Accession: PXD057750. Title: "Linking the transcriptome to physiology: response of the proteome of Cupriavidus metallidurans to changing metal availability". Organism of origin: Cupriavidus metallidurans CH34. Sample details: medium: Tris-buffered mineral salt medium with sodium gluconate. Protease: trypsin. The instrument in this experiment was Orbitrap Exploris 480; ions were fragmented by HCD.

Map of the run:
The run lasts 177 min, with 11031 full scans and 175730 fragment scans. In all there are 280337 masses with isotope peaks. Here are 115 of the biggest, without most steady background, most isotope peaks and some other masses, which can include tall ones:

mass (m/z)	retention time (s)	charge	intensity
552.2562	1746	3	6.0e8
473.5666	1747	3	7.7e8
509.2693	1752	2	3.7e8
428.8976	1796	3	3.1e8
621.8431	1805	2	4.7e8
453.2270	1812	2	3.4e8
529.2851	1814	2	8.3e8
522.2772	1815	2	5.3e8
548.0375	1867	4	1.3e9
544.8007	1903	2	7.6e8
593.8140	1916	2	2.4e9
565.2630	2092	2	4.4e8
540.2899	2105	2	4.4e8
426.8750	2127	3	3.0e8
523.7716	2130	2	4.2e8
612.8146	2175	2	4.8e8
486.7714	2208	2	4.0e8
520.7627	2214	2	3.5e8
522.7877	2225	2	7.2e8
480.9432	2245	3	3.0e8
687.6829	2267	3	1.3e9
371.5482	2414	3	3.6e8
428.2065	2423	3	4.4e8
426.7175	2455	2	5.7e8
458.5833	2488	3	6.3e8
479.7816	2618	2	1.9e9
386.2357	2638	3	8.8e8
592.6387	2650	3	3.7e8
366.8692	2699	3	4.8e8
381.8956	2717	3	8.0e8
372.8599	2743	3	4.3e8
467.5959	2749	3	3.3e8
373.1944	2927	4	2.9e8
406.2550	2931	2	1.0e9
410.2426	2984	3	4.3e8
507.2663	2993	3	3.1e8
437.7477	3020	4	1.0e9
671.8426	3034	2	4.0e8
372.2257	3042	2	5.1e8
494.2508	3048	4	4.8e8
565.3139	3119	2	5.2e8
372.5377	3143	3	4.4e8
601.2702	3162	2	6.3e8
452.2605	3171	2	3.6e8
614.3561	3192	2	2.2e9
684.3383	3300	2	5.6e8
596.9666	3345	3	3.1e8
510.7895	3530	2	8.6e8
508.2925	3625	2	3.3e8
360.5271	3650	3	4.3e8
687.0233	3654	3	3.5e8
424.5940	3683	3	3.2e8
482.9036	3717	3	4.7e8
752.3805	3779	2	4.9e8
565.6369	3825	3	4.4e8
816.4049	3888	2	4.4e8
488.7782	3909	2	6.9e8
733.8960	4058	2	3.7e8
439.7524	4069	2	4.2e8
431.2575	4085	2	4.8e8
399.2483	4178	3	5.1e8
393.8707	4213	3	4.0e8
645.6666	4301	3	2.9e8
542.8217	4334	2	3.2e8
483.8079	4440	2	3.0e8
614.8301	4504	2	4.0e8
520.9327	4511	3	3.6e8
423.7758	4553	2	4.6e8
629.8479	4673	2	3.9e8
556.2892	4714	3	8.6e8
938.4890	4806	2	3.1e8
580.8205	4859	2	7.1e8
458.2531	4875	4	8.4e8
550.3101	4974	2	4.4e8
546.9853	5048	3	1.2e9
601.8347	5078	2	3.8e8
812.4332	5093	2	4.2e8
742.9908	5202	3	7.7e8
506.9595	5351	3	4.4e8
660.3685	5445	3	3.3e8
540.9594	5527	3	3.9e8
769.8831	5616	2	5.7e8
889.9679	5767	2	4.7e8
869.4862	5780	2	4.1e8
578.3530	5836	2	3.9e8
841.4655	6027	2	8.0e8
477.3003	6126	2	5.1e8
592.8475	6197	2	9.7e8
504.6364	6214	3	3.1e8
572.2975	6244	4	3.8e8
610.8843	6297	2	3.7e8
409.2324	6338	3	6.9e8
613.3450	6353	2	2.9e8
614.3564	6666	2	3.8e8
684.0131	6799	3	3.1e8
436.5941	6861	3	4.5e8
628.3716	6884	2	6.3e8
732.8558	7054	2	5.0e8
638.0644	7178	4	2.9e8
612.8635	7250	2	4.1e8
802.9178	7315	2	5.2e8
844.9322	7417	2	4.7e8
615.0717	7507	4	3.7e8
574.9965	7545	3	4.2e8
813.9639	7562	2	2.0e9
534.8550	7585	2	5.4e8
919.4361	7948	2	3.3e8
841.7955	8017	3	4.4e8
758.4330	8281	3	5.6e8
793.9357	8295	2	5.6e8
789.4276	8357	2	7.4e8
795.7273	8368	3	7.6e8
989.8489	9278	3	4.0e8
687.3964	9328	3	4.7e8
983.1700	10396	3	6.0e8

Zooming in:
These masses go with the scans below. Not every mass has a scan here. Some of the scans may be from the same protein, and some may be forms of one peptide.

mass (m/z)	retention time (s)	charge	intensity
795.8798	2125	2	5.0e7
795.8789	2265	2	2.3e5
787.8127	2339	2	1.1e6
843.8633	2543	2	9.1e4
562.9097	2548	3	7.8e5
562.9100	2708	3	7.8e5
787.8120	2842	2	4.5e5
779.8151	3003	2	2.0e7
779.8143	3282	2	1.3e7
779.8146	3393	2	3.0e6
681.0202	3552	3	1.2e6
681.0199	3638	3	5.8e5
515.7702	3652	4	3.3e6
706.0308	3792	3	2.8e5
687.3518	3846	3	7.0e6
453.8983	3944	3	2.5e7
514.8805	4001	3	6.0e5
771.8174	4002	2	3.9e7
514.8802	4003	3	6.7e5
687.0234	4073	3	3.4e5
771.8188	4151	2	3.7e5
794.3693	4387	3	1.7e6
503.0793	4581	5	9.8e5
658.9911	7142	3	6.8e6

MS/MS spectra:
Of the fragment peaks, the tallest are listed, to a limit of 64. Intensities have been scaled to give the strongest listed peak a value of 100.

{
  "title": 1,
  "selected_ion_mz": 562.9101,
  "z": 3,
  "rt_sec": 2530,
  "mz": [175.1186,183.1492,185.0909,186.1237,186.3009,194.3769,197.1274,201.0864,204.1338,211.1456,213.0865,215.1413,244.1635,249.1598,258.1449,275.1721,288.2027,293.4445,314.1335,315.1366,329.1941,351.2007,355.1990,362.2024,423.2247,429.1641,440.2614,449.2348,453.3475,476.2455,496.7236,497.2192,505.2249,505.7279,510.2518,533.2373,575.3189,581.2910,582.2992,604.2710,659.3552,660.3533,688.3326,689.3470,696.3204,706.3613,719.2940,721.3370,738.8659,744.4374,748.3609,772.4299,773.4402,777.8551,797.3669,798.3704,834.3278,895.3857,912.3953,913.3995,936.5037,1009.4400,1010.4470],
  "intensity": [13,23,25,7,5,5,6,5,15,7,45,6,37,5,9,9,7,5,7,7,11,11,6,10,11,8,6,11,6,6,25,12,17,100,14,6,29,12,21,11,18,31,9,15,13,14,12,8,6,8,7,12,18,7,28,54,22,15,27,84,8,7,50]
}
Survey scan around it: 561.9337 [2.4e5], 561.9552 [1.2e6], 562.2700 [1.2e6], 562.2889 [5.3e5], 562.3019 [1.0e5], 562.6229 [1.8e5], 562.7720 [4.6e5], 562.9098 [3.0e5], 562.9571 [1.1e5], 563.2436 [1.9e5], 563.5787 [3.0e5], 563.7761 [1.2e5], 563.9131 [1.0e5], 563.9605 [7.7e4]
Putative peptide: KFEAVMM[+15.9949]DDAC[+57.0215]EPK
Posterior probability: 0.85
Also possible: KFEAVM[+15.9949]MDDAC[+57.0215]EPK (0.05)
These differ only in where the modification sits.
From: Leucine/isoleucine/valine transporter subunit, periplasmic-binding component of ABC superfamily (livK1, Q1LKG9)
Explained peaks for the leading candidate: 244.1635 is y2; 355.1990 is y3-H2O; 476.2455 is b4; 533.2373 is y4; 575.3189 is b5; 604.2710 is y5; 688.3326 is b6-H2O; 706.3613 is b6; 719.2940 is y6; 834.3278 is y7

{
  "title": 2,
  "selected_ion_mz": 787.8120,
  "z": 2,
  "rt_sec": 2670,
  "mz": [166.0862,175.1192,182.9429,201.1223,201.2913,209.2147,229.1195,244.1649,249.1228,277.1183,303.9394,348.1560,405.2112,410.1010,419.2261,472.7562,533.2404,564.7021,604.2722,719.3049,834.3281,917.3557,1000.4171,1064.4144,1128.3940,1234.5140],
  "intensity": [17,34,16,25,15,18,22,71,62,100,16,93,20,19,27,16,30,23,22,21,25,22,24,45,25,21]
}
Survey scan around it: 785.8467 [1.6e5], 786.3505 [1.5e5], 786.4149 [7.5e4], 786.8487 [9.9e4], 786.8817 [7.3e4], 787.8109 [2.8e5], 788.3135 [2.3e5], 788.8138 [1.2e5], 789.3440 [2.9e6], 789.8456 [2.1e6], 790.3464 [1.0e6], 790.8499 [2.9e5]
Compared with scan 1, the neutral mass is about 112.10 Da lighter. Shared peaks include that scan's y2, y4, y5, y6 and y7.
Putative peptide: FEAVM[+15.9949]M[+15.9949]DDAC[+57.0215]EPK
Posterior probability: 0.99
From: Leucine/isoleucine/valine transporter subunit, periplasmic-binding component of ABC superfamily (livK1, Q1LKG9)
Explained peaks: 244.1649 is y2; 249.1228 is a2; 277.1183 is b2; 348.1560 is b3; 410.1010 is int M[+15.9949]M[+15.9949]D; 533.2404 is y4; 564.7021 is y9^2; 604.2722 is y5; 719.3049 is y6; 834.3281 is y7; 1128.3940 is y9

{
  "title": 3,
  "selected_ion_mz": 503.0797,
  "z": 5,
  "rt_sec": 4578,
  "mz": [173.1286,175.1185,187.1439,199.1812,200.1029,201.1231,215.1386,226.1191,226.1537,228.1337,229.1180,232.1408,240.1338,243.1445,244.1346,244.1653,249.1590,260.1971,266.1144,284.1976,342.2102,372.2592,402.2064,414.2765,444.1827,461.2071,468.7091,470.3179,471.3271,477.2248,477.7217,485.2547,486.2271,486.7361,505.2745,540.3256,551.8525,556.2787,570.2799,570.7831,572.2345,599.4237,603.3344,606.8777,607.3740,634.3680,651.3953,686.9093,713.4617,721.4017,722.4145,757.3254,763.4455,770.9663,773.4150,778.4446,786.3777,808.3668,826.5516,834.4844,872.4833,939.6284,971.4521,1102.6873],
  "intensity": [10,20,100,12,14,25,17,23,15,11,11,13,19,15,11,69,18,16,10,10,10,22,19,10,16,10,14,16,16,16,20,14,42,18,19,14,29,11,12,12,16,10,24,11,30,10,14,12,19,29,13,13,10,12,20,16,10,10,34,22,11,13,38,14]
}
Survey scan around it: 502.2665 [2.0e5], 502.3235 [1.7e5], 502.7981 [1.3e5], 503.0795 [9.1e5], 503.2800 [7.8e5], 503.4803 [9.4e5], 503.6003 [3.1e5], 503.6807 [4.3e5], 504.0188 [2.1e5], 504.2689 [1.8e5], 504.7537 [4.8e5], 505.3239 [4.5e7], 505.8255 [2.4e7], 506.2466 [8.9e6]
Putative peptide: TIGRDDQQGPAAAQYIINKVKPK
Posterior probability: 0.99
From: Leucine/isoleucine/valine transporter subunit, periplasmic-binding component of ABC superfamily (livK1, Q1LKG9)
Explained peaks: 187.1439 is a2; 200.1029 is int AQ; 215.1386 is b2; 226.1191 is int GPA; 226.1537 is y2-H2O; 228.1337 is int IN; 240.1338 is int PAA; 243.1445 is int NK; 244.1653 is y2; 342.2102 is int NKV; 372.2592 is y3; 444.1827 is int GRDD; 470.3179 is y8^2; 471.3271 is y4; 477.2248 is b9-H2O^2; 477.7217 is b9-NH3^2; 486.2271 is b9^2; 551.8525 is y9^2; 570.2799 is b11^2; 570.7831 is b11^2+i; 599.4237 is y5; 607.3740 is y10-NH3^2; 651.3953 is y11^2; 686.9093 is y12^2; 713.4617 is y6; 770.9663 is y14^2; 786.3777 is b7; 826.5516 is y7; 939.6284 is y8; 971.4521 is b9; 1102.6873 is y9

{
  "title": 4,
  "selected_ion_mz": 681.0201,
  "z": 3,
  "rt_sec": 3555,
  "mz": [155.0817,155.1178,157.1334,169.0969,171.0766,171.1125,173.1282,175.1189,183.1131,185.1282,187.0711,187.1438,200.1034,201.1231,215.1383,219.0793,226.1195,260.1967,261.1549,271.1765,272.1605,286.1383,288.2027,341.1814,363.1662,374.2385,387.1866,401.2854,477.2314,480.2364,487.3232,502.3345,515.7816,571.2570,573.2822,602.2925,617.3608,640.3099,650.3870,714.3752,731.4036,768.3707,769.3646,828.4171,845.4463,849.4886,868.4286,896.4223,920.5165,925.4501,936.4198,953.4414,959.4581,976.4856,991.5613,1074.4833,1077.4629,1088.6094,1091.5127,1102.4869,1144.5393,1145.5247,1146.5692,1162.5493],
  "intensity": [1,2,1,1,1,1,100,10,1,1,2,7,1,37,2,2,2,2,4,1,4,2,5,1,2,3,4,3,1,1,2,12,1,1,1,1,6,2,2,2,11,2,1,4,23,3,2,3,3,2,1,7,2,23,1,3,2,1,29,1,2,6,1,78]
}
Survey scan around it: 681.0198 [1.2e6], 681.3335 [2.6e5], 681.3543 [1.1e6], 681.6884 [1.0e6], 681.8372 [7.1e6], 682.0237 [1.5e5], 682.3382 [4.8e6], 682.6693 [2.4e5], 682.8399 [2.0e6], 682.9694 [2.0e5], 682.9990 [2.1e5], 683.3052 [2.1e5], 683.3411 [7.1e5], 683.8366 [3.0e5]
Putative peptide: TIGRD[-18.0106]DQQGPAAAQYIINK
Posterior probability: 0.20
Also possible: TIGRDD[-18.0106]QQGPAAAQYIINK (0.20)
These differ only in where the modification sits.
From: Leucine/isoleucine/valine transporter subunit, periplasmic-binding component of ABC superfamily (livK1, Q1LKG9), if the peptide is right
Explained peaks for the leading candidate: 187.1438 is a2; 215.1383 is b2; 261.1549 is y2; 272.1605 is b3; 374.2385 is y3; 477.2314 is b9^2; 487.3232 is y4; 640.3099 is b6; 650.3870 is y5; 768.3707 is b7; 769.3646 is b15-NH3^2; 849.4886 is y7; 868.4286 is a8; 896.4223 is b8; 920.5165 is y8; 925.4501 is a9; 936.4198 is b9-NH3; 953.4414 is b9; 991.5613 is y9; 1088.6094 is y10

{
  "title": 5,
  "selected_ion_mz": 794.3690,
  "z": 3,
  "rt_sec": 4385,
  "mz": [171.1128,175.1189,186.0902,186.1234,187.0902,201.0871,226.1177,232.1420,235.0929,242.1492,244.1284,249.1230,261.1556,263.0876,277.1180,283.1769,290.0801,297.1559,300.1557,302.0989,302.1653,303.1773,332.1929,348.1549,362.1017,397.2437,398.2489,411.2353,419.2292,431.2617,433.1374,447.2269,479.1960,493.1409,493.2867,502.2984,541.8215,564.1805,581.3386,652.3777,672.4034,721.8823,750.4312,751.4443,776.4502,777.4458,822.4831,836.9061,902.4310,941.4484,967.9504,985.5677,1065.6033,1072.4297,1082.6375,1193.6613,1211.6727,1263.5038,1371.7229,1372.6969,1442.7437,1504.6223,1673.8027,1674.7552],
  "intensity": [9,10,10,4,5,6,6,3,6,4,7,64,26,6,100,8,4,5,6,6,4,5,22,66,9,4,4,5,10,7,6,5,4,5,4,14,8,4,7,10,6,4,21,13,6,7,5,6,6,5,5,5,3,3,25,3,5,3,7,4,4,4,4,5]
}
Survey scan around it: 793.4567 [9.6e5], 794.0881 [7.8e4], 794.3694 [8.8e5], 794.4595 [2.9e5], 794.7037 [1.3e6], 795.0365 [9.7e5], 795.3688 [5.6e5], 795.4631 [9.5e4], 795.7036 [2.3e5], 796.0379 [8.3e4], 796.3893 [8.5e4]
Compared with scan 2, the neutral mass is about 806.48 Da heavier. Recurring here: that scan's b2 and b3. Shifted by that mass, divided by the ion's charge: that scan's y9^2 to 967.9504 (y17^2 here).
Putative peptide: FEAVMMDDAC[+57.0215]EPK[+57.0215]QAVAVANK
Posterior probability: 0.75
From: Leucine/isoleucine/valine transporter subunit, periplasmic-binding component of ABC superfamily (livK1, Q1LKG9), if the peptide is right
Explained peaks: 171.1128 is int AV; 201.0871 is int EA; 235.0929 is int MM-CO; 242.1492 is int AVA; 244.1284 is y2-NH3; 249.1230 is a2; 261.1556 is y2; 263.0876 is int MM; 277.1180 is b2; 283.1769 is int PK[+57.0215]; 290.0801 is int C[+57.0215]E; 300.1557 is int EAV; 302.0989 is int DDA; 332.1929 is y3; 348.1549 is b3; 362.1017 is int MDD; 411.2353 is int PK[+57.0215]Q; 419.2292 is a4; 431.2617 is y4; 433.1374 is int MDDA; 447.2269 is b4; 493.1409 is int MMDD; 493.2867 is y9^2; 502.2984 is y5; 541.8215 is y10^2; 581.3386 is int PK[+57.0215]QAV; 652.3777 is int PK[+57.0215]QAVA; 672.4034 is y7; 721.8823 is y13^2; 836.9061 is y15^2; 902.4310 is y16^2; 967.9504 is y17^2; 985.5677 is y9; 1065.6033 is y10-NH3; 1082.6375 is y10; 1193.6613 is y11-H2O; 1211.6727 is y11; 1371.7229 is y12; 1442.7437 is y13

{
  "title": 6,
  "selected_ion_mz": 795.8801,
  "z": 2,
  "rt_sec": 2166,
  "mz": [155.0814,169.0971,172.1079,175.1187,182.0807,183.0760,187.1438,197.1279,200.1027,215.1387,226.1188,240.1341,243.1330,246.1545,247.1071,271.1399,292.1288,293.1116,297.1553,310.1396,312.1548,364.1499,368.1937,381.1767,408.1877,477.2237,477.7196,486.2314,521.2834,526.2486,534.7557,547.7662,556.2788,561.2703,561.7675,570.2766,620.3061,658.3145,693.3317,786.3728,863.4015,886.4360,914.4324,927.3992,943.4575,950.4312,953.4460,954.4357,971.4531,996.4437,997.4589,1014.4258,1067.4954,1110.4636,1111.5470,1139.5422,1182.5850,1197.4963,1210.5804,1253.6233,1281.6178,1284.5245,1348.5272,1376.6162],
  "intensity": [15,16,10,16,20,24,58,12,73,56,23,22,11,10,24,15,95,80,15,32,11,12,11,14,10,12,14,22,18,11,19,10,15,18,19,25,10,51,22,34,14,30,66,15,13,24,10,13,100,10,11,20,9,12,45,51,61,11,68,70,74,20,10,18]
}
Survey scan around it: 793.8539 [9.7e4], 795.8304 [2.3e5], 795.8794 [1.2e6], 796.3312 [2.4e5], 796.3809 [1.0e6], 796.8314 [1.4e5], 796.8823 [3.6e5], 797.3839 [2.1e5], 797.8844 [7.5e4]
Compared with scan 3, this peptide measures about 920.62 Da lighter. The peaks in common include that scan's b2, b7, b9, b9^2 and b11^2.
Putative peptide: TIGRDDQQGPAAAQY
Posterior probability: 0.99
From: Leucine/isoleucine/valine transporter subunit, periplasmic-binding component of ABC superfamily (livK1, Q1LKG9)
Explained peaks: 155.0814 is int GP; 169.0971 is int PA; 172.1079 is int AQ-CO; 182.0807 is y1; 187.1438 is a2; 197.1279 is b2-H2O; 200.1027 is int AQ; 215.1387 is b2; 226.1188 is int GPA; 240.1341 is int PAA; 271.1399 is int AAQ; 292.1288 is y2-H2O; 293.1116 is y2-NH3; 297.1553 is int GPAA; 310.1396 is y2; 364.1499 is y3-NH3; 381.1767 is y3; 477.2237 is b9-H2O^2; 477.7196 is b9-NH3^2; 486.2314 is b9^2; 526.2486 is b10-NH3^2; 534.7557 is b10^2; 561.2703 is b11-H2O^2; 561.7675 is b11-NH3^2; 570.2766 is b11^2; 620.3061 is y6; 658.3145 is b6; 786.3728 is b7; 886.4360 is a8; 914.4324 is b8; 943.4575 is a9; 953.4460 is b9-H2O; 954.4357 is b9-NH3; 971.4531 is b9; 1111.5470 is a11; 1139.5422 is b11; 1182.5850 is a12; 1210.5804 is b12; 1253.6233 is a13; 1281.6178 is b13; 1376.6162 is y13

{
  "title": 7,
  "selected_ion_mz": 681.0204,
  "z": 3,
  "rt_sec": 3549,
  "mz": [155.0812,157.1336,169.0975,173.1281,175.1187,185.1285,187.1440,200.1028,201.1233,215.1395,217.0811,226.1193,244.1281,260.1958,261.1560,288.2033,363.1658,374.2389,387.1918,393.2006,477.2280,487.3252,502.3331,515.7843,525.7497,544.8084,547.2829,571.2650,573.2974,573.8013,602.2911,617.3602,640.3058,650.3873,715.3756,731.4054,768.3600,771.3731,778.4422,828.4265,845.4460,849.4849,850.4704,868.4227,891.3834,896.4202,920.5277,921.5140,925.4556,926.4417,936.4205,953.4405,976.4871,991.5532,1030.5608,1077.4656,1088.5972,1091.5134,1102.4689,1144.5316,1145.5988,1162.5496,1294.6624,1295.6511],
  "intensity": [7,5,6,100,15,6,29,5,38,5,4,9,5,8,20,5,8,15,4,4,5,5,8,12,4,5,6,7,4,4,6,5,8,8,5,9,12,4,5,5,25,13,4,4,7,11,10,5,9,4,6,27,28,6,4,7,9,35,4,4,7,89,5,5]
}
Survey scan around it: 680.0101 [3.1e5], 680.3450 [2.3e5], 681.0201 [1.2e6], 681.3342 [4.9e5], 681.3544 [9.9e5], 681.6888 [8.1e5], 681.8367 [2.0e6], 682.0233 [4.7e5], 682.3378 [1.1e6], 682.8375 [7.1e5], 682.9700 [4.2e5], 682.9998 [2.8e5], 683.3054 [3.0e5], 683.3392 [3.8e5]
Putative peptide: TIGRD[-18.0106]DQQGPAAAQYIINK
Posterior probability: 0.40
Also possible: TIGRDD[-18.0106]QQGPAAAQYIINK (0.40); T[-18.0106]IGRDDQQGPAAAQYIINK (0.05)
These differ only in where the modification sits.
From: Leucine/isoleucine/valine transporter subunit, periplasmic-binding component of ABC superfamily (livK1, Q1LKG9)
Explained peaks for the leading candidate: 187.1440 is a2; 215.1395 is b2; 226.1193 is int GPA; 244.1281 is y2-NH3; 261.1560 is y2; 363.1658 is int AQY; 374.2389 is y3; 477.2280 is b9^2; 487.3252 is y4; 525.7497 is b10^2; 544.8084 is y10^2; 602.2911 is int PAAAQY; 640.3058 is b6; 650.3873 is y5; 768.3600 is b7; 778.4422 is y6; 849.4849 is y7; 868.4227 is a8; 896.4202 is b8; 920.5277 is y8; 936.4205 is b9-NH3; 953.4405 is b9; 991.5532 is y9; 1088.5972 is y10

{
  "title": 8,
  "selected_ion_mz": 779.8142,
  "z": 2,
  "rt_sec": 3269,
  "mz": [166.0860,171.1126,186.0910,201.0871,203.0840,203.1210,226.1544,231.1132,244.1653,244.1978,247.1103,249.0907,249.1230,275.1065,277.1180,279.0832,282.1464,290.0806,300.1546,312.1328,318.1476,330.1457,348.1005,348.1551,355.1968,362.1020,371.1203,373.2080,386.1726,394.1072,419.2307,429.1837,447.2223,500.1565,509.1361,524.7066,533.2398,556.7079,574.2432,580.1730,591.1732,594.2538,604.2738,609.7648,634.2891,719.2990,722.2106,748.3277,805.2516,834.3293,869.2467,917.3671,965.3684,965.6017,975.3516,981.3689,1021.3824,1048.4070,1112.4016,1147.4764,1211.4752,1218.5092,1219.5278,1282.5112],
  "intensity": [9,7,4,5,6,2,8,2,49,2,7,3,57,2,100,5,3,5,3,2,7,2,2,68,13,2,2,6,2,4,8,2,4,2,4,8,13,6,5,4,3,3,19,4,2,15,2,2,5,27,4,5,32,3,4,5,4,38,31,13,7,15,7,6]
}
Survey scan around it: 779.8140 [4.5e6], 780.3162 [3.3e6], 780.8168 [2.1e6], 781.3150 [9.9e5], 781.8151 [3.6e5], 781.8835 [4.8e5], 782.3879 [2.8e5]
Compared with scan 2, this peptide measures about 16.00 Da lighter. Recurring here: that scan's b2, b3, y2, y4, y5, y6 and y7. Shifted by that mass, divided by the ion's charge: scan 2's y9 to 1112.4016, y9^2 to 556.7079.
Putative peptide: FEAVM[+15.9949]MDDAC[+57.0215]EPK
Posterior probability: 0.90
Also possible: FEAVMM[+15.9949]DDAC[+57.0215]EPK (0.05)
These differ only in where the modification sits.
From: Leucine/isoleucine/valine transporter subunit, periplasmic-binding component of ABC superfamily (livK1, Q1LKG9)
Explained peaks for the leading candidate: 171.1126 is int AV; 201.0871 is int EA; 226.1544 is y2-H2O; 244.1653 is y2; 247.1103 is int VM[+15.9949]; 249.1230 is a2; 277.1180 is b2; 279.0832 is int M[+15.9949]M; 282.1464 is int EAV-H2O; 290.0806 is int C[+57.0215]E; 300.1546 is int EAV; 318.1476 is int AVM[+15.9949]; 330.1457 is b3-H2O; 348.1551 is b3; 355.1968 is y3-H2O; 362.1020 is int MDD; 373.2080 is y3; 394.1072 is int M[+15.9949]MD; 419.2307 is a4; 447.2223 is b4; 509.1361 is int M[+15.9949]MDD; 524.7066 is y9-CH4SO^2; 533.2398 is y4; 556.7079 is y9^2; 594.2538 is b5; 604.2738 is y5; 719.2990 is y6; 834.3293 is y7; 965.3684 is y8; 1048.4070 is y9-CH4SO; 1112.4016 is y9; 1147.4764 is y10-CH4SO; 1211.4752 is y10; 1218.5092 is y11-CH4SO; 1282.5112 is y11

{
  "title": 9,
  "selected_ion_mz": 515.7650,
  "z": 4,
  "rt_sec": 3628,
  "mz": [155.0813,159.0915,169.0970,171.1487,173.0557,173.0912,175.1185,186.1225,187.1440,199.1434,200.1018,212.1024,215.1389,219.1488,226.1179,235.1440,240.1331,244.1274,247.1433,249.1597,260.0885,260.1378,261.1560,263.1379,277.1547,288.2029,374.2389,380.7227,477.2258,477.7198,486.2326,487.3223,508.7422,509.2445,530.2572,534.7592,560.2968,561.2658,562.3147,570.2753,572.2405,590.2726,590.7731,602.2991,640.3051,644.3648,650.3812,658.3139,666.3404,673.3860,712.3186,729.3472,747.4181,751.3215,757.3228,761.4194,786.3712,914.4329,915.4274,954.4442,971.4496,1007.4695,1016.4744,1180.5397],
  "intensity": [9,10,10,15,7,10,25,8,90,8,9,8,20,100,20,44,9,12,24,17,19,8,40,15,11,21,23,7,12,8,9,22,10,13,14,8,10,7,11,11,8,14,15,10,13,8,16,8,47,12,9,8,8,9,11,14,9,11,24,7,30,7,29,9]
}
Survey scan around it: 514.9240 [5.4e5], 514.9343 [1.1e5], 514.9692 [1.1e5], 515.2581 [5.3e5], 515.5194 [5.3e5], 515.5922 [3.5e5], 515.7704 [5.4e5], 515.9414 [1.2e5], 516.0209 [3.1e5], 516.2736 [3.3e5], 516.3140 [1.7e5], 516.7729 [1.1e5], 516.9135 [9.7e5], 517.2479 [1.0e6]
Relative to scan 3, the neutral mass is about 451.33 Da lighter. Recurring here: scan 3's b2, b7, b9, b9^2 and b11^2.
Putative peptide: TIGRDDQQGPAAAQ[+0.9840]YIINK
Posterior probability: 0.85
From: Leucine/isoleucine/valine transporter subunit, periplasmic-binding component of ABC superfamily (livK1, Q1LKG9)
Explained peaks: 187.1440 is a2; 215.1389 is b2; 226.1179 is int GPA; 240.1331 is int PAA; 244.1274 is y2-NH3; 261.1560 is y2; 263.1379 is b5-H2O^2; 374.2389 is y3; 477.2258 is b9-H2O^2; 477.7198 is b9-NH3^2; 486.2326 is b9^2; 487.3223 is y4; 534.7592 is b10^2; 561.2658 is b11-H2O^2; 570.2753 is b11^2; 640.3051 is b6-H2O; 650.3812 is y5; 658.3139 is b6; 786.3712 is b7; 914.4329 is b8; 971.4496 is b9

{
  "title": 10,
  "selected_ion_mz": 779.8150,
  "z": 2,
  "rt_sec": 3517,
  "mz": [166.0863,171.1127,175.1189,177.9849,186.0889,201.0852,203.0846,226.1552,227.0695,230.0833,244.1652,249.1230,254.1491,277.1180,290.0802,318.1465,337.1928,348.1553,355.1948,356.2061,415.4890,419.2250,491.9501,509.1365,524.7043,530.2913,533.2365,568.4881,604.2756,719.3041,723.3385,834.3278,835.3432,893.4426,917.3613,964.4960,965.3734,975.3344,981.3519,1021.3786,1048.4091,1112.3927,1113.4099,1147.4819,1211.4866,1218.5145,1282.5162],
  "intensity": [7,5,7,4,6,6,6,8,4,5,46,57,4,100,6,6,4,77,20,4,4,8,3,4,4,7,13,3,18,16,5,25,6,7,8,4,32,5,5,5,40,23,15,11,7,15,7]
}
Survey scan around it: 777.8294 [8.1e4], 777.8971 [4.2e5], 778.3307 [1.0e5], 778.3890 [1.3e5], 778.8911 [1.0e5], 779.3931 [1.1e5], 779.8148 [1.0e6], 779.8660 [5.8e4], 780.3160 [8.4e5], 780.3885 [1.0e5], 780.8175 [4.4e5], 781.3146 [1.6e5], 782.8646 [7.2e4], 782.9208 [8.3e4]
The same precursor as scan 8, but 4 min later. Shared peaks include scan 8's y4, y5, y6, y7, y8, y9, y10 and y11.
Putative peptide: FEAVM[+15.9949]MDDAC[+57.0215]EPK
Posterior probability: 0.90
Also possible: FEAVMM[+15.9949]DDAC[+57.0215]EPK (0.10)
These differ only in where the modification sits.
From: Leucine/isoleucine/valine transporter subunit, periplasmic-binding component of ABC superfamily (livK1, Q1LKG9)
Explained peaks for the leading candidate: 171.1127 is int AV; 201.0852 is int EA; 226.1552 is y2-H2O; 244.1652 is y2; 249.1230 is a2; 277.1180 is b2; 290.0802 is int C[+57.0215]E; 318.1465 is int AVM[+15.9949]; 348.1553 is b3; 355.1948 is y3-H2O; 509.1365 is int M[+15.9949]MDD; 533.2365 is y4; 604.2756 is y5; 719.3041 is y6; 834.3278 is y7; 965.3734 is y8; 1048.4091 is y9-CH4SO; 1112.3927 is y9; 1147.4819 is y10-CH4SO; 1211.4866 is y10; 1218.5145 is y11-CH4SO; 1282.5162 is y11

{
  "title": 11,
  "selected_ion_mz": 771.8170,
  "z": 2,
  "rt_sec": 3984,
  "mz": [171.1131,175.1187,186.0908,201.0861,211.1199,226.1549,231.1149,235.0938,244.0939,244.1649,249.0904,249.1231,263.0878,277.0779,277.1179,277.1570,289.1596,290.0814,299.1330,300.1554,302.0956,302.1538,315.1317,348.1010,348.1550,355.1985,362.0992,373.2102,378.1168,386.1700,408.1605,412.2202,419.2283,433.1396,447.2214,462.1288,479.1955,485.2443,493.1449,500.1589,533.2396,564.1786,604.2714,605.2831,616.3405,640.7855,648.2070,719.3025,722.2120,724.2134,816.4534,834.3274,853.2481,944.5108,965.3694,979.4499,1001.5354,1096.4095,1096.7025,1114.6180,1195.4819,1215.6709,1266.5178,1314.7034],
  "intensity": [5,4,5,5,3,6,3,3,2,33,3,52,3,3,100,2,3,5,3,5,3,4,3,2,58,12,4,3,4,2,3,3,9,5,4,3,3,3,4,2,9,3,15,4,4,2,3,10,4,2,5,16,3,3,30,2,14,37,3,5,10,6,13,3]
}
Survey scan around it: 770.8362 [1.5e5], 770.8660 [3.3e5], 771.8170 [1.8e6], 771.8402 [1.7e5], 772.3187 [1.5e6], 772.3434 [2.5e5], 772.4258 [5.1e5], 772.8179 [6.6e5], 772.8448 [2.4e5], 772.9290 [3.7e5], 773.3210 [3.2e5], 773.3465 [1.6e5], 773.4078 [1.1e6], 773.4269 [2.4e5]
Relative to scan 8, this peptide measures about 15.99 Da lighter. Recurring here: that scan's b4, y2, y3, y4, y5, y6, y7 and y8. Moved by the same mass: scan 8's y9 to 1096.4095, y10 to 1195.4819, y11 to 1266.5178.
Putative peptide: FEAVMMDDAC[+57.0215]EPK
Posterior probability: 0.99
From: Leucine/isoleucine/valine transporter subunit, periplasmic-binding component of ABC superfamily (livK1, Q1LKG9)
Explained peaks: 171.1131 is int AV; 201.0861 is int EA; 226.1549 is y2-H2O; 231.1149 is int VM; 235.0938 is int MM-CO; 244.1649 is y2; 249.1231 is a2; 263.0878 is int MM; 277.1179 is b2; 290.0814 is int C[+57.0215]E; 300.1554 is int EAV; 302.0956 is int DDA; 302.1538 is int AVM; 348.1550 is b3; 355.1985 is y3-H2O; 362.0992 is int MDD; 373.2102 is y3; 378.1168 is int MMD; 419.2283 is a4; 433.1396 is int MDDA; 447.2214 is b4; 462.1288 is int DDAC[+57.0215]; 493.1449 is int MMDD; 533.2396 is y4; 604.2714 is y5; 719.3025 is y6; 834.3274 is y7; 965.3694 is y8; 1096.4095 is y9; 1195.4819 is y10; 1266.5178 is y11

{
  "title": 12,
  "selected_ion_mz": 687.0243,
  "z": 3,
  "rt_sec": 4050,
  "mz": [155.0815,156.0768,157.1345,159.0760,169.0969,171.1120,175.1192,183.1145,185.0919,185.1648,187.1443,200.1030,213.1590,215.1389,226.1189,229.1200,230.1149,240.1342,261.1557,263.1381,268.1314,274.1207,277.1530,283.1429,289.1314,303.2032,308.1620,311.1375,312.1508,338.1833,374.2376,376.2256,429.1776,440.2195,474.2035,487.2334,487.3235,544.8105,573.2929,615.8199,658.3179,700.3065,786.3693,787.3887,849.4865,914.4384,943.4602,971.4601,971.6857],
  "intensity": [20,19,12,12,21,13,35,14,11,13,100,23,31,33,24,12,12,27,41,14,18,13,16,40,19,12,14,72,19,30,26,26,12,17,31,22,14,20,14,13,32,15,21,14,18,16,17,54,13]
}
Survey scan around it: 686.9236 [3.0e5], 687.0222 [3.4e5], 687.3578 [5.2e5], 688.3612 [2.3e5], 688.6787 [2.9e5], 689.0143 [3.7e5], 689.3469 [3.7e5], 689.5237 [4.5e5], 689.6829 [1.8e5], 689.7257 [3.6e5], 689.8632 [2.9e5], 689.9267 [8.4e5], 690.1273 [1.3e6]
Against scan 9, this peptide measures about 0.98 Da lighter. The peaks in common include scan 9's b2, b6, b7, b8, b9, y2, y3 and y4.
Putative peptide: TIGRDDQQGPAAAQYIINK
Posterior probability: 0.99
From: Leucine/isoleucine/valine transporter subunit, periplasmic-binding component of ABC superfamily (livK1, Q1LKG9)
Explained peaks: 187.1443 is a2; 215.1389 is b2; 226.1189 is int GPA; 240.1342 is int PAA; 261.1557 is y2; 263.1381 is b5-H2O^2; 283.1429 is int QGP; 374.2376 is y3; 487.3235 is y4; 544.8105 is y10^2; 658.3179 is b6; 786.3693 is b7; 849.4865 is y7; 914.4384 is b8; 943.4602 is a9; 971.4601 is b9

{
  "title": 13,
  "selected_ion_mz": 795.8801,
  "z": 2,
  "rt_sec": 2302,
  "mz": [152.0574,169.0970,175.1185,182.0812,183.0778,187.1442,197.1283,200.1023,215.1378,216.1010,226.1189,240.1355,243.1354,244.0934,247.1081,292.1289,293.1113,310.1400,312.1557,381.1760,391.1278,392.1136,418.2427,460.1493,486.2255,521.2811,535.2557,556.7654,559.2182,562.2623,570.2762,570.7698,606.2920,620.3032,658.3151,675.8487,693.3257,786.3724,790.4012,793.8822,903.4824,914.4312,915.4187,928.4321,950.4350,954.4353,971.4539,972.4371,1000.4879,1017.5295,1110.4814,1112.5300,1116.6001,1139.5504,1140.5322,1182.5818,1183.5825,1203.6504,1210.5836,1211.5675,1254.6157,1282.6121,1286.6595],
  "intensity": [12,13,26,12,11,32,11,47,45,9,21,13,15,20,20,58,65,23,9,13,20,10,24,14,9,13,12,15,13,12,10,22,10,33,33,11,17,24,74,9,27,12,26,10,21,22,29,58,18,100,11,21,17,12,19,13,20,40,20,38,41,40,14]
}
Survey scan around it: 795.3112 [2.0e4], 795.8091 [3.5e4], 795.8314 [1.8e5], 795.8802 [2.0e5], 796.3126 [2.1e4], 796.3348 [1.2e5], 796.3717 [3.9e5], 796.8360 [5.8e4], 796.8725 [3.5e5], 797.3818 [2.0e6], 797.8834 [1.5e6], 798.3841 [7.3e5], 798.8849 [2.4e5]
The same precursor as scan 6, but 2 min later. The peaks in common include scan 6's b9^2, b11, b11^2, b12, y1, y2, y3 and y6.
Putative peptide: TIGRDDQQGPAAAQY
Posterior probability: 0.99
From: Leucine/isoleucine/valine transporter subunit, periplasmic-binding component of ABC superfamily (livK1, Q1LKG9)
Explained peaks: 182.0812 is y1; 187.1442 is a2; 197.1283 is b2-H2O; 215.1378 is b2; 226.1189 is int GPA; 240.1355 is int PAA; 292.1289 is y2-H2O; 293.1113 is y2-NH3; 310.1400 is y2; 381.1760 is y3; 486.2255 is b9^2; 570.2762 is b11^2; 620.3032 is y6; 658.3151 is b6; 786.3724 is b7; 914.4312 is b8; 954.4353 is b9-NH3; 971.4539 is b9; 1139.5504 is b11; 1182.5818 is a12; 1210.5836 is b12

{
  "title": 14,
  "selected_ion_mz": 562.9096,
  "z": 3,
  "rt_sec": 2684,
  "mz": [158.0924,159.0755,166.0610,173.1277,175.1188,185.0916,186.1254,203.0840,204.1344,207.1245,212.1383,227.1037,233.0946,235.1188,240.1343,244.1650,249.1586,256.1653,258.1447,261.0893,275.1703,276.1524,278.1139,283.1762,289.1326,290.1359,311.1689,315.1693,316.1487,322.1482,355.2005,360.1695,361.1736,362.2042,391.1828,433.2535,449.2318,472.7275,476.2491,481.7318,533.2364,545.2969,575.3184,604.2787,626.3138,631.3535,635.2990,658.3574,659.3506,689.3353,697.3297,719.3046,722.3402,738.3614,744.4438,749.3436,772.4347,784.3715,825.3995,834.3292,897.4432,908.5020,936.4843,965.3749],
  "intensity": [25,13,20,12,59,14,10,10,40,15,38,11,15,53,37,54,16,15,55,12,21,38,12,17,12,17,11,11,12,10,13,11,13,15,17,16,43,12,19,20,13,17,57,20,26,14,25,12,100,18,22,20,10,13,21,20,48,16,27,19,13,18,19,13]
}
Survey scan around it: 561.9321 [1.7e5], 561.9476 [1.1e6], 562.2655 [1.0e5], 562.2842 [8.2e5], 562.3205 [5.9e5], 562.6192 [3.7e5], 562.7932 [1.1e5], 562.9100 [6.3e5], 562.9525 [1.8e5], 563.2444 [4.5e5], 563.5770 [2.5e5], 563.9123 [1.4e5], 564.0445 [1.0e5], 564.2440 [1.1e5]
The same precursor as scan 1, but 3 min later. A modification may sit on another residue here, which would move the fragments between the two sites. Recurring here: that scan's b4, b5, y2, y4, y5, y6 and y7.
Putative peptide: KFEAVM[+15.9949]MDDAC[+57.0215]EPK
Posterior probability: 0.70
Also possible: KFEAVMM[+15.9949]DDAC[+57.0215]EPK (0.30)
These differ only in where the modification sits.
From: Leucine/isoleucine/valine transporter subunit, periplasmic-binding component of ABC superfamily (livK1, Q1LKG9)
Explained peaks for the leading candidate: 244.1650 is y2; 355.2005 is y3-H2O; 476.2491 is b4; 533.2364 is y4; 575.3184 is b5; 604.2787 is y5; 658.3574 is b6-CH4SO; 719.3046 is y6; 722.3402 is b6; 834.3292 is y7; 965.3749 is y8

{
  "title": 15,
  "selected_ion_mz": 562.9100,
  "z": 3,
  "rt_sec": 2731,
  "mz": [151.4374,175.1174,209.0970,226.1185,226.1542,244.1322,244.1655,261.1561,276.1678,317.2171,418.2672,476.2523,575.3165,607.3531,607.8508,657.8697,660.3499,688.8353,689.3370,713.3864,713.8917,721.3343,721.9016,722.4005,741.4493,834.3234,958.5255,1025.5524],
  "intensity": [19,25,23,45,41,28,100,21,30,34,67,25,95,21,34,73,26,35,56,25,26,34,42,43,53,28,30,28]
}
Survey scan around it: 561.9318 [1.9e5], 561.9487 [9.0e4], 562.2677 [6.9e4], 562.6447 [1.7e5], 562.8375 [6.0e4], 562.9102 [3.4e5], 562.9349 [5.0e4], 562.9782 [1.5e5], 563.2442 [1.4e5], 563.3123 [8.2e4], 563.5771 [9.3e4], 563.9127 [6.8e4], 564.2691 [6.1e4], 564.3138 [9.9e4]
Same precursor as scan 1, but 3 min later. The peaks in common include scan 1's b4, b5, y2 and y7.
Putative peptide: KFEAVMM[+15.9949]DDAC[+57.0215]EPK
Posterior probability: 0.55
Also possible: KFEAVM[+15.9949]MDDAC[+57.0215]EPK (0.25)
These differ only in where the modification sits.
From: Leucine/isoleucine/valine transporter subunit, periplasmic-binding component of ABC superfamily (livK1, Q1LKG9), if the peptide is right
Explained peaks for the leading candidate: 226.1542 is y2-H2O; 244.1655 is y2; 276.1678 is b2; 476.2523 is b4; 575.3165 is b5; 689.3370 is b6-NH3; 834.3234 is y7

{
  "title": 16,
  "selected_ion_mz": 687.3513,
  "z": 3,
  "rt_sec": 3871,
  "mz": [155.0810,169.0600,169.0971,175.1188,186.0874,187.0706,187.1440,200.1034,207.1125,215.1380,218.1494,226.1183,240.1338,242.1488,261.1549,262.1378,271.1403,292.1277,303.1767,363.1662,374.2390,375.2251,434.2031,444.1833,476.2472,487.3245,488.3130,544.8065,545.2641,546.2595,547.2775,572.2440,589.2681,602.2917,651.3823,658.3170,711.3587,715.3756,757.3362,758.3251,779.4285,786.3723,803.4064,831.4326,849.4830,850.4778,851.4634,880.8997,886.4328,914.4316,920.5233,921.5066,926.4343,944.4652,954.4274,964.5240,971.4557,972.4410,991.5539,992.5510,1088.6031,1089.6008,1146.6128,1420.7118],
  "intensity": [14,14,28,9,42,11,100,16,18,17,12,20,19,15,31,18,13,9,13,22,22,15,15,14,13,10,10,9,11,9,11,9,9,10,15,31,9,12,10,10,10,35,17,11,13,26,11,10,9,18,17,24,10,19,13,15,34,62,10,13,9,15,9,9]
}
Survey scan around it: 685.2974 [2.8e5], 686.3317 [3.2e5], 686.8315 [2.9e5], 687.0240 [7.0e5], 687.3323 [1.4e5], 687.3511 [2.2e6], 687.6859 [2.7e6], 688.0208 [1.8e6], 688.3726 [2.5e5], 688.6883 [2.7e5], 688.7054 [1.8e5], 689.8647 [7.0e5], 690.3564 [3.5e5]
The same neutral mass as scan 9, at another charge, but 4 min later. The peaks in common include scan 9's b2, b6, b7, b8, b9, y2, y3 and y4.
Putative peptide: TIGRDDQQGPAAAQ[+0.9840]YIINK
Posterior probability: 0.50
Also possible: TIGRDDQQGPAAAQYIIN[+0.9840]K (0.20)
These differ only in where the modification sits.
From: Leucine/isoleucine/valine transporter subunit, periplasmic-binding component of ABC superfamily (livK1, Q1LKG9), if the peptide is right
Explained peaks for the leading candidate: 187.1440 is a2; 215.1380 is b2; 226.1183 is int GPA; 240.1338 is int PAA; 261.1549 is y2; 374.2390 is y3; 444.1833 is int GRDD; 487.3245 is y4; 658.3170 is b6; 779.4285 is y6; 786.3723 is b7; 850.4778 is y7; 886.4328 is y16-NH3^2; 914.4316 is b8; 921.5066 is y8; 954.4274 is b9-NH3; 971.4557 is b9; 992.5510 is y9; 1089.6008 is y10; 1146.6128 is y11

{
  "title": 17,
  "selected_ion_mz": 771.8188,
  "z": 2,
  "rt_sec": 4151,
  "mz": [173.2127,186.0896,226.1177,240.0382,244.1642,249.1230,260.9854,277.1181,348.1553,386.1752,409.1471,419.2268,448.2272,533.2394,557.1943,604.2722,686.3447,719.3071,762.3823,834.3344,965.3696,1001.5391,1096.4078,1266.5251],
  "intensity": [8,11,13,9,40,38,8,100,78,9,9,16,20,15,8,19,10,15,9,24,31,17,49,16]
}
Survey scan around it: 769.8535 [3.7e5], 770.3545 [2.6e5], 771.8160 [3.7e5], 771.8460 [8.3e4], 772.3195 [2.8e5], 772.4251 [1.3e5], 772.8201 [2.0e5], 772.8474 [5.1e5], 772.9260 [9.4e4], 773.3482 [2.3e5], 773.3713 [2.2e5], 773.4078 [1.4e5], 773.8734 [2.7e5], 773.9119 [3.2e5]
The same precursor as scan 11, but 3 min later. Shared peaks include scan 11's y2, y4, y5, y6, y7, y8, y9 and y11.
Putative peptide: FEAVMMDDAC[+57.0215]EPK
Posterior probability: 0.99
From: Leucine/isoleucine/valine transporter subunit, periplasmic-binding component of ABC superfamily (livK1, Q1LKG9)
Explained peaks: 244.1642 is y2; 249.1230 is a2; 277.1181 is b2; 348.1553 is b3; 409.1471 is y7-NH3^2; 533.2394 is y4; 604.2722 is y5; 719.3071 is y6; 834.3344 is y7; 965.3696 is y8; 1096.4078 is y9; 1266.5251 is y11

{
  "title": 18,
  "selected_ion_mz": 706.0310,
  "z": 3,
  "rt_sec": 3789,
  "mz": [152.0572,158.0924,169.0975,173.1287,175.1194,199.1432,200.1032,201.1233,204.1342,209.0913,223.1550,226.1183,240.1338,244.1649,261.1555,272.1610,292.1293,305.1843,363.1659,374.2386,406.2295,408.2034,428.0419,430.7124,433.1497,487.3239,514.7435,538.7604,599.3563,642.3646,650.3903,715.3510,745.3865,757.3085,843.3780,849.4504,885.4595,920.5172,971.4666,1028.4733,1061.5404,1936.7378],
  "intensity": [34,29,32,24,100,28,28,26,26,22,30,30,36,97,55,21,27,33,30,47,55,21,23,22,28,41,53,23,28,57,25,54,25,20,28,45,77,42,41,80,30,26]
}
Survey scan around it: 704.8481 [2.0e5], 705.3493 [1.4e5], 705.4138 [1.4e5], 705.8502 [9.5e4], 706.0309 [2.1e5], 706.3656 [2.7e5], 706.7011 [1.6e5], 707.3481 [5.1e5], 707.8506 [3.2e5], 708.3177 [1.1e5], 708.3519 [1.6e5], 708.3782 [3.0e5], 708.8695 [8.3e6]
Putative peptide: [+57.0215]-TIGRDDQQGPAAAQYIINK
Posterior probability: 0.35
Also possible: TIGRDD[+57.0215]QQGPAAAQYIINK (0.05); TIGRD[+57.0215]DQQGPAAAQYIINK (0.05)
These differ only in where the modification sits.
From: Leucine/isoleucine/valine transporter subunit, periplasmic-binding component of ABC superfamily (livK1, Q1LKG9), if the peptide is right
Explained peaks for the leading candidate: 226.1183 is int GPA; 240.1338 is int PAA; 244.1649 is y4^2; 261.1555 is y2; 272.1610 is b2; 363.1659 is int AQY; 374.2386 is y3; 487.3239 is y4; 514.7435 is b9^2; 650.3903 is y5; 715.3510 is b6; 885.4595 is y16-H2O^2; 920.5172 is y8; 971.4666 is b8; 1028.4733 is b9

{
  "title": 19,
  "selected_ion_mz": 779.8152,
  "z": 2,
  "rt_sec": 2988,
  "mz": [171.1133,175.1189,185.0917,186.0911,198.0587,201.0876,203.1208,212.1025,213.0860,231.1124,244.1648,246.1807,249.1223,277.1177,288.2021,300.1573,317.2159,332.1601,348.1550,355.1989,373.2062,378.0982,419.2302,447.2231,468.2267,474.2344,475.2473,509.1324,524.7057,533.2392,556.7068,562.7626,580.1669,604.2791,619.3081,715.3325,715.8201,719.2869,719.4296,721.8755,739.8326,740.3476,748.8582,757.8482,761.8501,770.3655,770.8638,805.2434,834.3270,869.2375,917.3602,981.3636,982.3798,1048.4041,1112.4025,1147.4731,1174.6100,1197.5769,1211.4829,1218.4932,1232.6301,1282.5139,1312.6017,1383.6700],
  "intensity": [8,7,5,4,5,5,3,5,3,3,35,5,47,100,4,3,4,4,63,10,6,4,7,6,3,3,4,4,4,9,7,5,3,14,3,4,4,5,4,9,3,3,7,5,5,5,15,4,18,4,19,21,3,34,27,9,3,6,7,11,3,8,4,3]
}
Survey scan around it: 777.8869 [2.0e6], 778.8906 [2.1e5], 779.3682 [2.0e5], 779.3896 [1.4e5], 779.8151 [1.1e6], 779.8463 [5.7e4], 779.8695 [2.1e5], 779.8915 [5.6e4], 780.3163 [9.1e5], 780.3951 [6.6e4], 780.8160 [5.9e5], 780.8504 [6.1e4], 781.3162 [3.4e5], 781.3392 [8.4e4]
Same precursor as scan 10, but 9 min earlier. A modification may sit on another residue here, which would move the fragments between the two sites. Shared peaks include scan 10's b3, y2, y4, y5, y7, y9, y10 and y11.
Putative peptide: FEAVMM[+15.9949]DDAC[+57.0215]EPK
Posterior probability: 0.99
From: Leucine/isoleucine/valine transporter subunit, periplasmic-binding component of ABC superfamily (livK1, Q1LKG9)
Explained peaks: 171.1133 is int AV; 201.0876 is int EA; 244.1648 is y2; 249.1223 is a2; 277.1177 is b2; 300.1573 is int EAV; 348.1550 is b3; 355.1989 is y3-H2O; 373.2062 is y3; 378.0982 is int M[+15.9949]DD; 419.2302 is a4; 447.2231 is b4; 509.1324 is int MM[+15.9949]DD; 524.7057 is y9-CH4SO^2; 533.2392 is y4; 556.7068 is y9^2; 604.2791 is y5; 834.3270 is y7; 917.3602 is y8-CH4SO; 981.3636 is y8; 1048.4041 is y9-CH4SO; 1112.4025 is y9; 1147.4731 is y10-CH4SO; 1211.4829 is y10; 1282.5139 is y11

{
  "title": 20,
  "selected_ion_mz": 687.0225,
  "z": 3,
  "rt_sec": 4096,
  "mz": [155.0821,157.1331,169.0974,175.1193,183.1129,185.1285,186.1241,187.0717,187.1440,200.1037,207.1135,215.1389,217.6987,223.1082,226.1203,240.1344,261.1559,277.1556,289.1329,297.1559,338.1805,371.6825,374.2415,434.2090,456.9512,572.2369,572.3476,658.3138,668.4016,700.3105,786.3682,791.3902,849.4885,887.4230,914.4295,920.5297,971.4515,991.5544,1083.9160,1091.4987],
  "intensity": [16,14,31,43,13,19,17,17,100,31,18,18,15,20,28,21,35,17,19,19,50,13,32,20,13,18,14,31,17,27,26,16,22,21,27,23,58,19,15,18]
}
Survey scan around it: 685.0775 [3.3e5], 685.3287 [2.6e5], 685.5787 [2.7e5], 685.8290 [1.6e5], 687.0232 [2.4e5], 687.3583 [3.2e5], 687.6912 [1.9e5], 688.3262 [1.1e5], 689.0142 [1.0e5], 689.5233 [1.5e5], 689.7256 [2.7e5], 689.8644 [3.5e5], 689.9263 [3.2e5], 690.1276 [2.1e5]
The same precursor as scan 12. Shared peaks include scan 12's b2, b6, b7, b8, b9, y2, y3 and y7.
Putative peptide: TIGRDDQQGPAAAQYIINK
Posterior probability: 0.99
From: Leucine/isoleucine/valine transporter subunit, periplasmic-binding component of ABC superfamily (livK1, Q1LKG9)
Explained peaks: 187.1440 is a2; 215.1389 is b2; 226.1203 is int GPA; 240.1344 is int PAA; 261.1559 is y2; 297.1559 is int GPAA; 374.2415 is y3; 658.3138 is b6; 786.3682 is b7; 849.4885 is y7; 914.4295 is b8; 920.5297 is y8; 971.4515 is b9; 991.5544 is y9

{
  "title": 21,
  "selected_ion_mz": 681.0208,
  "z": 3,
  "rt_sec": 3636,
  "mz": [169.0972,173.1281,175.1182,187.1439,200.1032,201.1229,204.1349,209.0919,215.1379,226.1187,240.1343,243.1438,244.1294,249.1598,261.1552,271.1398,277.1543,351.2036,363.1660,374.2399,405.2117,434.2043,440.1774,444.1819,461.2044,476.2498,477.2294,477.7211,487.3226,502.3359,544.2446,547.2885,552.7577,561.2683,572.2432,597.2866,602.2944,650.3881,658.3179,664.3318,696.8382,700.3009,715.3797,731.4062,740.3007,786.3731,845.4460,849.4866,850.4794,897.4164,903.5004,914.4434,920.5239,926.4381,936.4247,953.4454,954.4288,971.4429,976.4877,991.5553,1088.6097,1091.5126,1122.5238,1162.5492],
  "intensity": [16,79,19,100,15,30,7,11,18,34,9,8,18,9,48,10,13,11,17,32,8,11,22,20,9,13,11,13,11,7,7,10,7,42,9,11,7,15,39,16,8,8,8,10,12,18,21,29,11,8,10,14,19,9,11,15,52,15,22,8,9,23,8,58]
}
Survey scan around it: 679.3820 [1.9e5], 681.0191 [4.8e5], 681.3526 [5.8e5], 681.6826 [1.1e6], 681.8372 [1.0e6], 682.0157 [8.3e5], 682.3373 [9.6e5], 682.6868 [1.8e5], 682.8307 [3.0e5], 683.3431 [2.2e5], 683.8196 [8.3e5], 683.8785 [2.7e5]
Putative peptide: no peptide assigned

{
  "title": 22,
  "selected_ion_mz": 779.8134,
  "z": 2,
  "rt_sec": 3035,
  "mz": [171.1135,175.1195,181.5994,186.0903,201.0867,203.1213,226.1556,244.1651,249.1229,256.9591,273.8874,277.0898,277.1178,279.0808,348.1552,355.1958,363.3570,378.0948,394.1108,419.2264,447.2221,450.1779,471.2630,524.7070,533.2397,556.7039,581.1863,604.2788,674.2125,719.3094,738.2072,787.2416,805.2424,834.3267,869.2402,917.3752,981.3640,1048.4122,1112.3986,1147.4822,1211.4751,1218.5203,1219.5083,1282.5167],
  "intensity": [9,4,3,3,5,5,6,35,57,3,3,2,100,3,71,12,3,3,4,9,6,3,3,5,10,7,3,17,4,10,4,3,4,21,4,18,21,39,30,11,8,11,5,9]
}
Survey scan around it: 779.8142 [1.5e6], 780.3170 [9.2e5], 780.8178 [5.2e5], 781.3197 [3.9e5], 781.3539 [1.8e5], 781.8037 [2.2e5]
Same precursor as scan 8, but 4 min earlier. A modification may sit on another residue here, which would move the fragments between the two sites. Shared peaks include that scan's y4, y5, y6, y7, y9, y9^2, y10 and y11.
Putative peptide: FEAVMM[+15.9949]DDAC[+57.0215]EPK
Posterior probability: 0.99
From: Leucine/isoleucine/valine transporter subunit, periplasmic-binding component of ABC superfamily (livK1, Q1LKG9)
Explained peaks: 171.1135 is int AV; 201.0867 is int EA; 226.1556 is y2-H2O; 244.1651 is y2; 249.1229 is a2; 277.1178 is b2; 279.0808 is int MM[+15.9949]; 348.1552 is b3; 355.1958 is y3-H2O; 378.0948 is int M[+15.9949]DD; 394.1108 is int MM[+15.9949]D; 419.2264 is a4; 447.2221 is b4; 524.7070 is y9-CH4SO^2; 533.2397 is y4; 556.7039 is y9^2; 604.2788 is y5; 719.3094 is y6; 834.3267 is y7; 981.3640 is y8; 1048.4122 is y9-CH4SO; 1112.3986 is y9; 1147.4822 is y10-CH4SO; 1211.4751 is y10; 1282.5167 is y11

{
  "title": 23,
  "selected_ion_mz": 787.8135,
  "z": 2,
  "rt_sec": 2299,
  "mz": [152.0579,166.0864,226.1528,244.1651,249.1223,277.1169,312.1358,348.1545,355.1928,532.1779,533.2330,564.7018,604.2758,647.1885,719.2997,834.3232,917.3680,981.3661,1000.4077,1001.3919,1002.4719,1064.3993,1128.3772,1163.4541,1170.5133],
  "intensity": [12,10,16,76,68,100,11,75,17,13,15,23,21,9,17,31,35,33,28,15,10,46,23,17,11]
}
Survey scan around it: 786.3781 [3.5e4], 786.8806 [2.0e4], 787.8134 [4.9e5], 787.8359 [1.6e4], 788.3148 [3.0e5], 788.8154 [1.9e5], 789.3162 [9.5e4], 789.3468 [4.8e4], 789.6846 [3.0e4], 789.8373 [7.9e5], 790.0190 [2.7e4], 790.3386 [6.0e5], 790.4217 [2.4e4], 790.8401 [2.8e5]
The same precursor as scan 2, but 6 min earlier. Recurring here: that scan's b2, b3, y2, y4, y5, y6, y7 and y9^2.
Putative peptide: FEAVM[+15.9949]M[+15.9949]DDAC[+57.0215]EPK
Posterior probability: 0.99
From: Leucine/isoleucine/valine transporter subunit, periplasmic-binding component of ABC superfamily (livK1, Q1LKG9)
Explained peaks: 226.1528 is y2-H2O; 244.1651 is y2; 249.1223 is a2; 277.1169 is b2; 348.1545 is b3; 355.1928 is y3-H2O; 533.2330 is y4; 564.7018 is y9^2; 604.2758 is y5; 719.2997 is y6; 834.3232 is y7; 917.3680 is y8-CH4SO; 981.3661 is y8; 1064.3993 is y9-CH4SO

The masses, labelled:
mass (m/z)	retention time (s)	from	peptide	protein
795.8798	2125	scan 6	TIGRDDQQGPAAAQY	livK1
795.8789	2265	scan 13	TIGRDDQQGPAAAQY	livK1
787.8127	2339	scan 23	FEAVM[+15.9949]M[+15.9949]DDAC[+57.0215]EPK	livK1
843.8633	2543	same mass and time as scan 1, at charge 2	KFEAVMM[+15.9949]DDAC[+57.0215]EPK (site uncertain)	livK1
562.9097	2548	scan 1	KFEAVMM[+15.9949]DDAC[+57.0215]EPK (site uncertain)	livK1
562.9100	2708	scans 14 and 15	KFEAVM[+15.9949]MDDAC[+57.0215]EPK (site uncertain)	livK1
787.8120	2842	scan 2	FEAVM[+15.9949]M[+15.9949]DDAC[+57.0215]EPK	livK1
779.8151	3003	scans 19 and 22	FEAVMM[+15.9949]DDAC[+57.0215]EPK	livK1
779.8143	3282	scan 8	FEAVM[+15.9949]MDDAC[+57.0215]EPK (site uncertain)	livK1
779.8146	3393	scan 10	FEAVM[+15.9949]MDDAC[+57.0215]EPK (site uncertain)	livK1
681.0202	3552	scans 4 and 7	TIGRD[-18.0106]DQQGPAAAQYIINK (site uncertain)	livK1
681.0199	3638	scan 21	not assigned	-
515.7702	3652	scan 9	TIGRDDQQGPAAAQ[+0.9840]YIINK	livK1
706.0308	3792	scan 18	[+57.0215]-TIGRDDQQGPAAAQYIINK (only a guess)	livK1, if the peptide is right
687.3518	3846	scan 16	TIGRDDQQGPAAAQ[+0.9840]YIINK (uncertain)	livK1, if the peptide is right
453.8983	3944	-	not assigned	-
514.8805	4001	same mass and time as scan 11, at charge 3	FEAVMMDDAC[+57.0215]EPK	livK1
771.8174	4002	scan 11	FEAVMMDDAC[+57.0215]EPK	livK1
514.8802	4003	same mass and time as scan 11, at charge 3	FEAVMMDDAC[+57.0215]EPK	livK1
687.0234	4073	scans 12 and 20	TIGRDDQQGPAAAQYIINK	livK1
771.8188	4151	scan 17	FEAVMMDDAC[+57.0215]EPK	livK1
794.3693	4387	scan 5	FEAVMMDDAC[+57.0215]EPK[+57.0215]QAVAVANK (uncertain)	livK1, if the peptide is right
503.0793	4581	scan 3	TIGRDDQQGPAAAQYIINKVKPK	livK1
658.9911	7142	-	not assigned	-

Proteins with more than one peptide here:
- Scans 1, 2, 3, 6, 7, 8, 9, 10, 11, 12, 13, 14, 17, 19, 20, 22 and 23: 5 peptides of Leucine/isoleucine/valine transporter subunit, periplasmic-binding component of ABC superfamily (livK1, Q1LKG9). These scans cover residues 71-84 and 146-168 of its 375 residues. Scans 4, 5, 15, 16 and 18 may belong here too.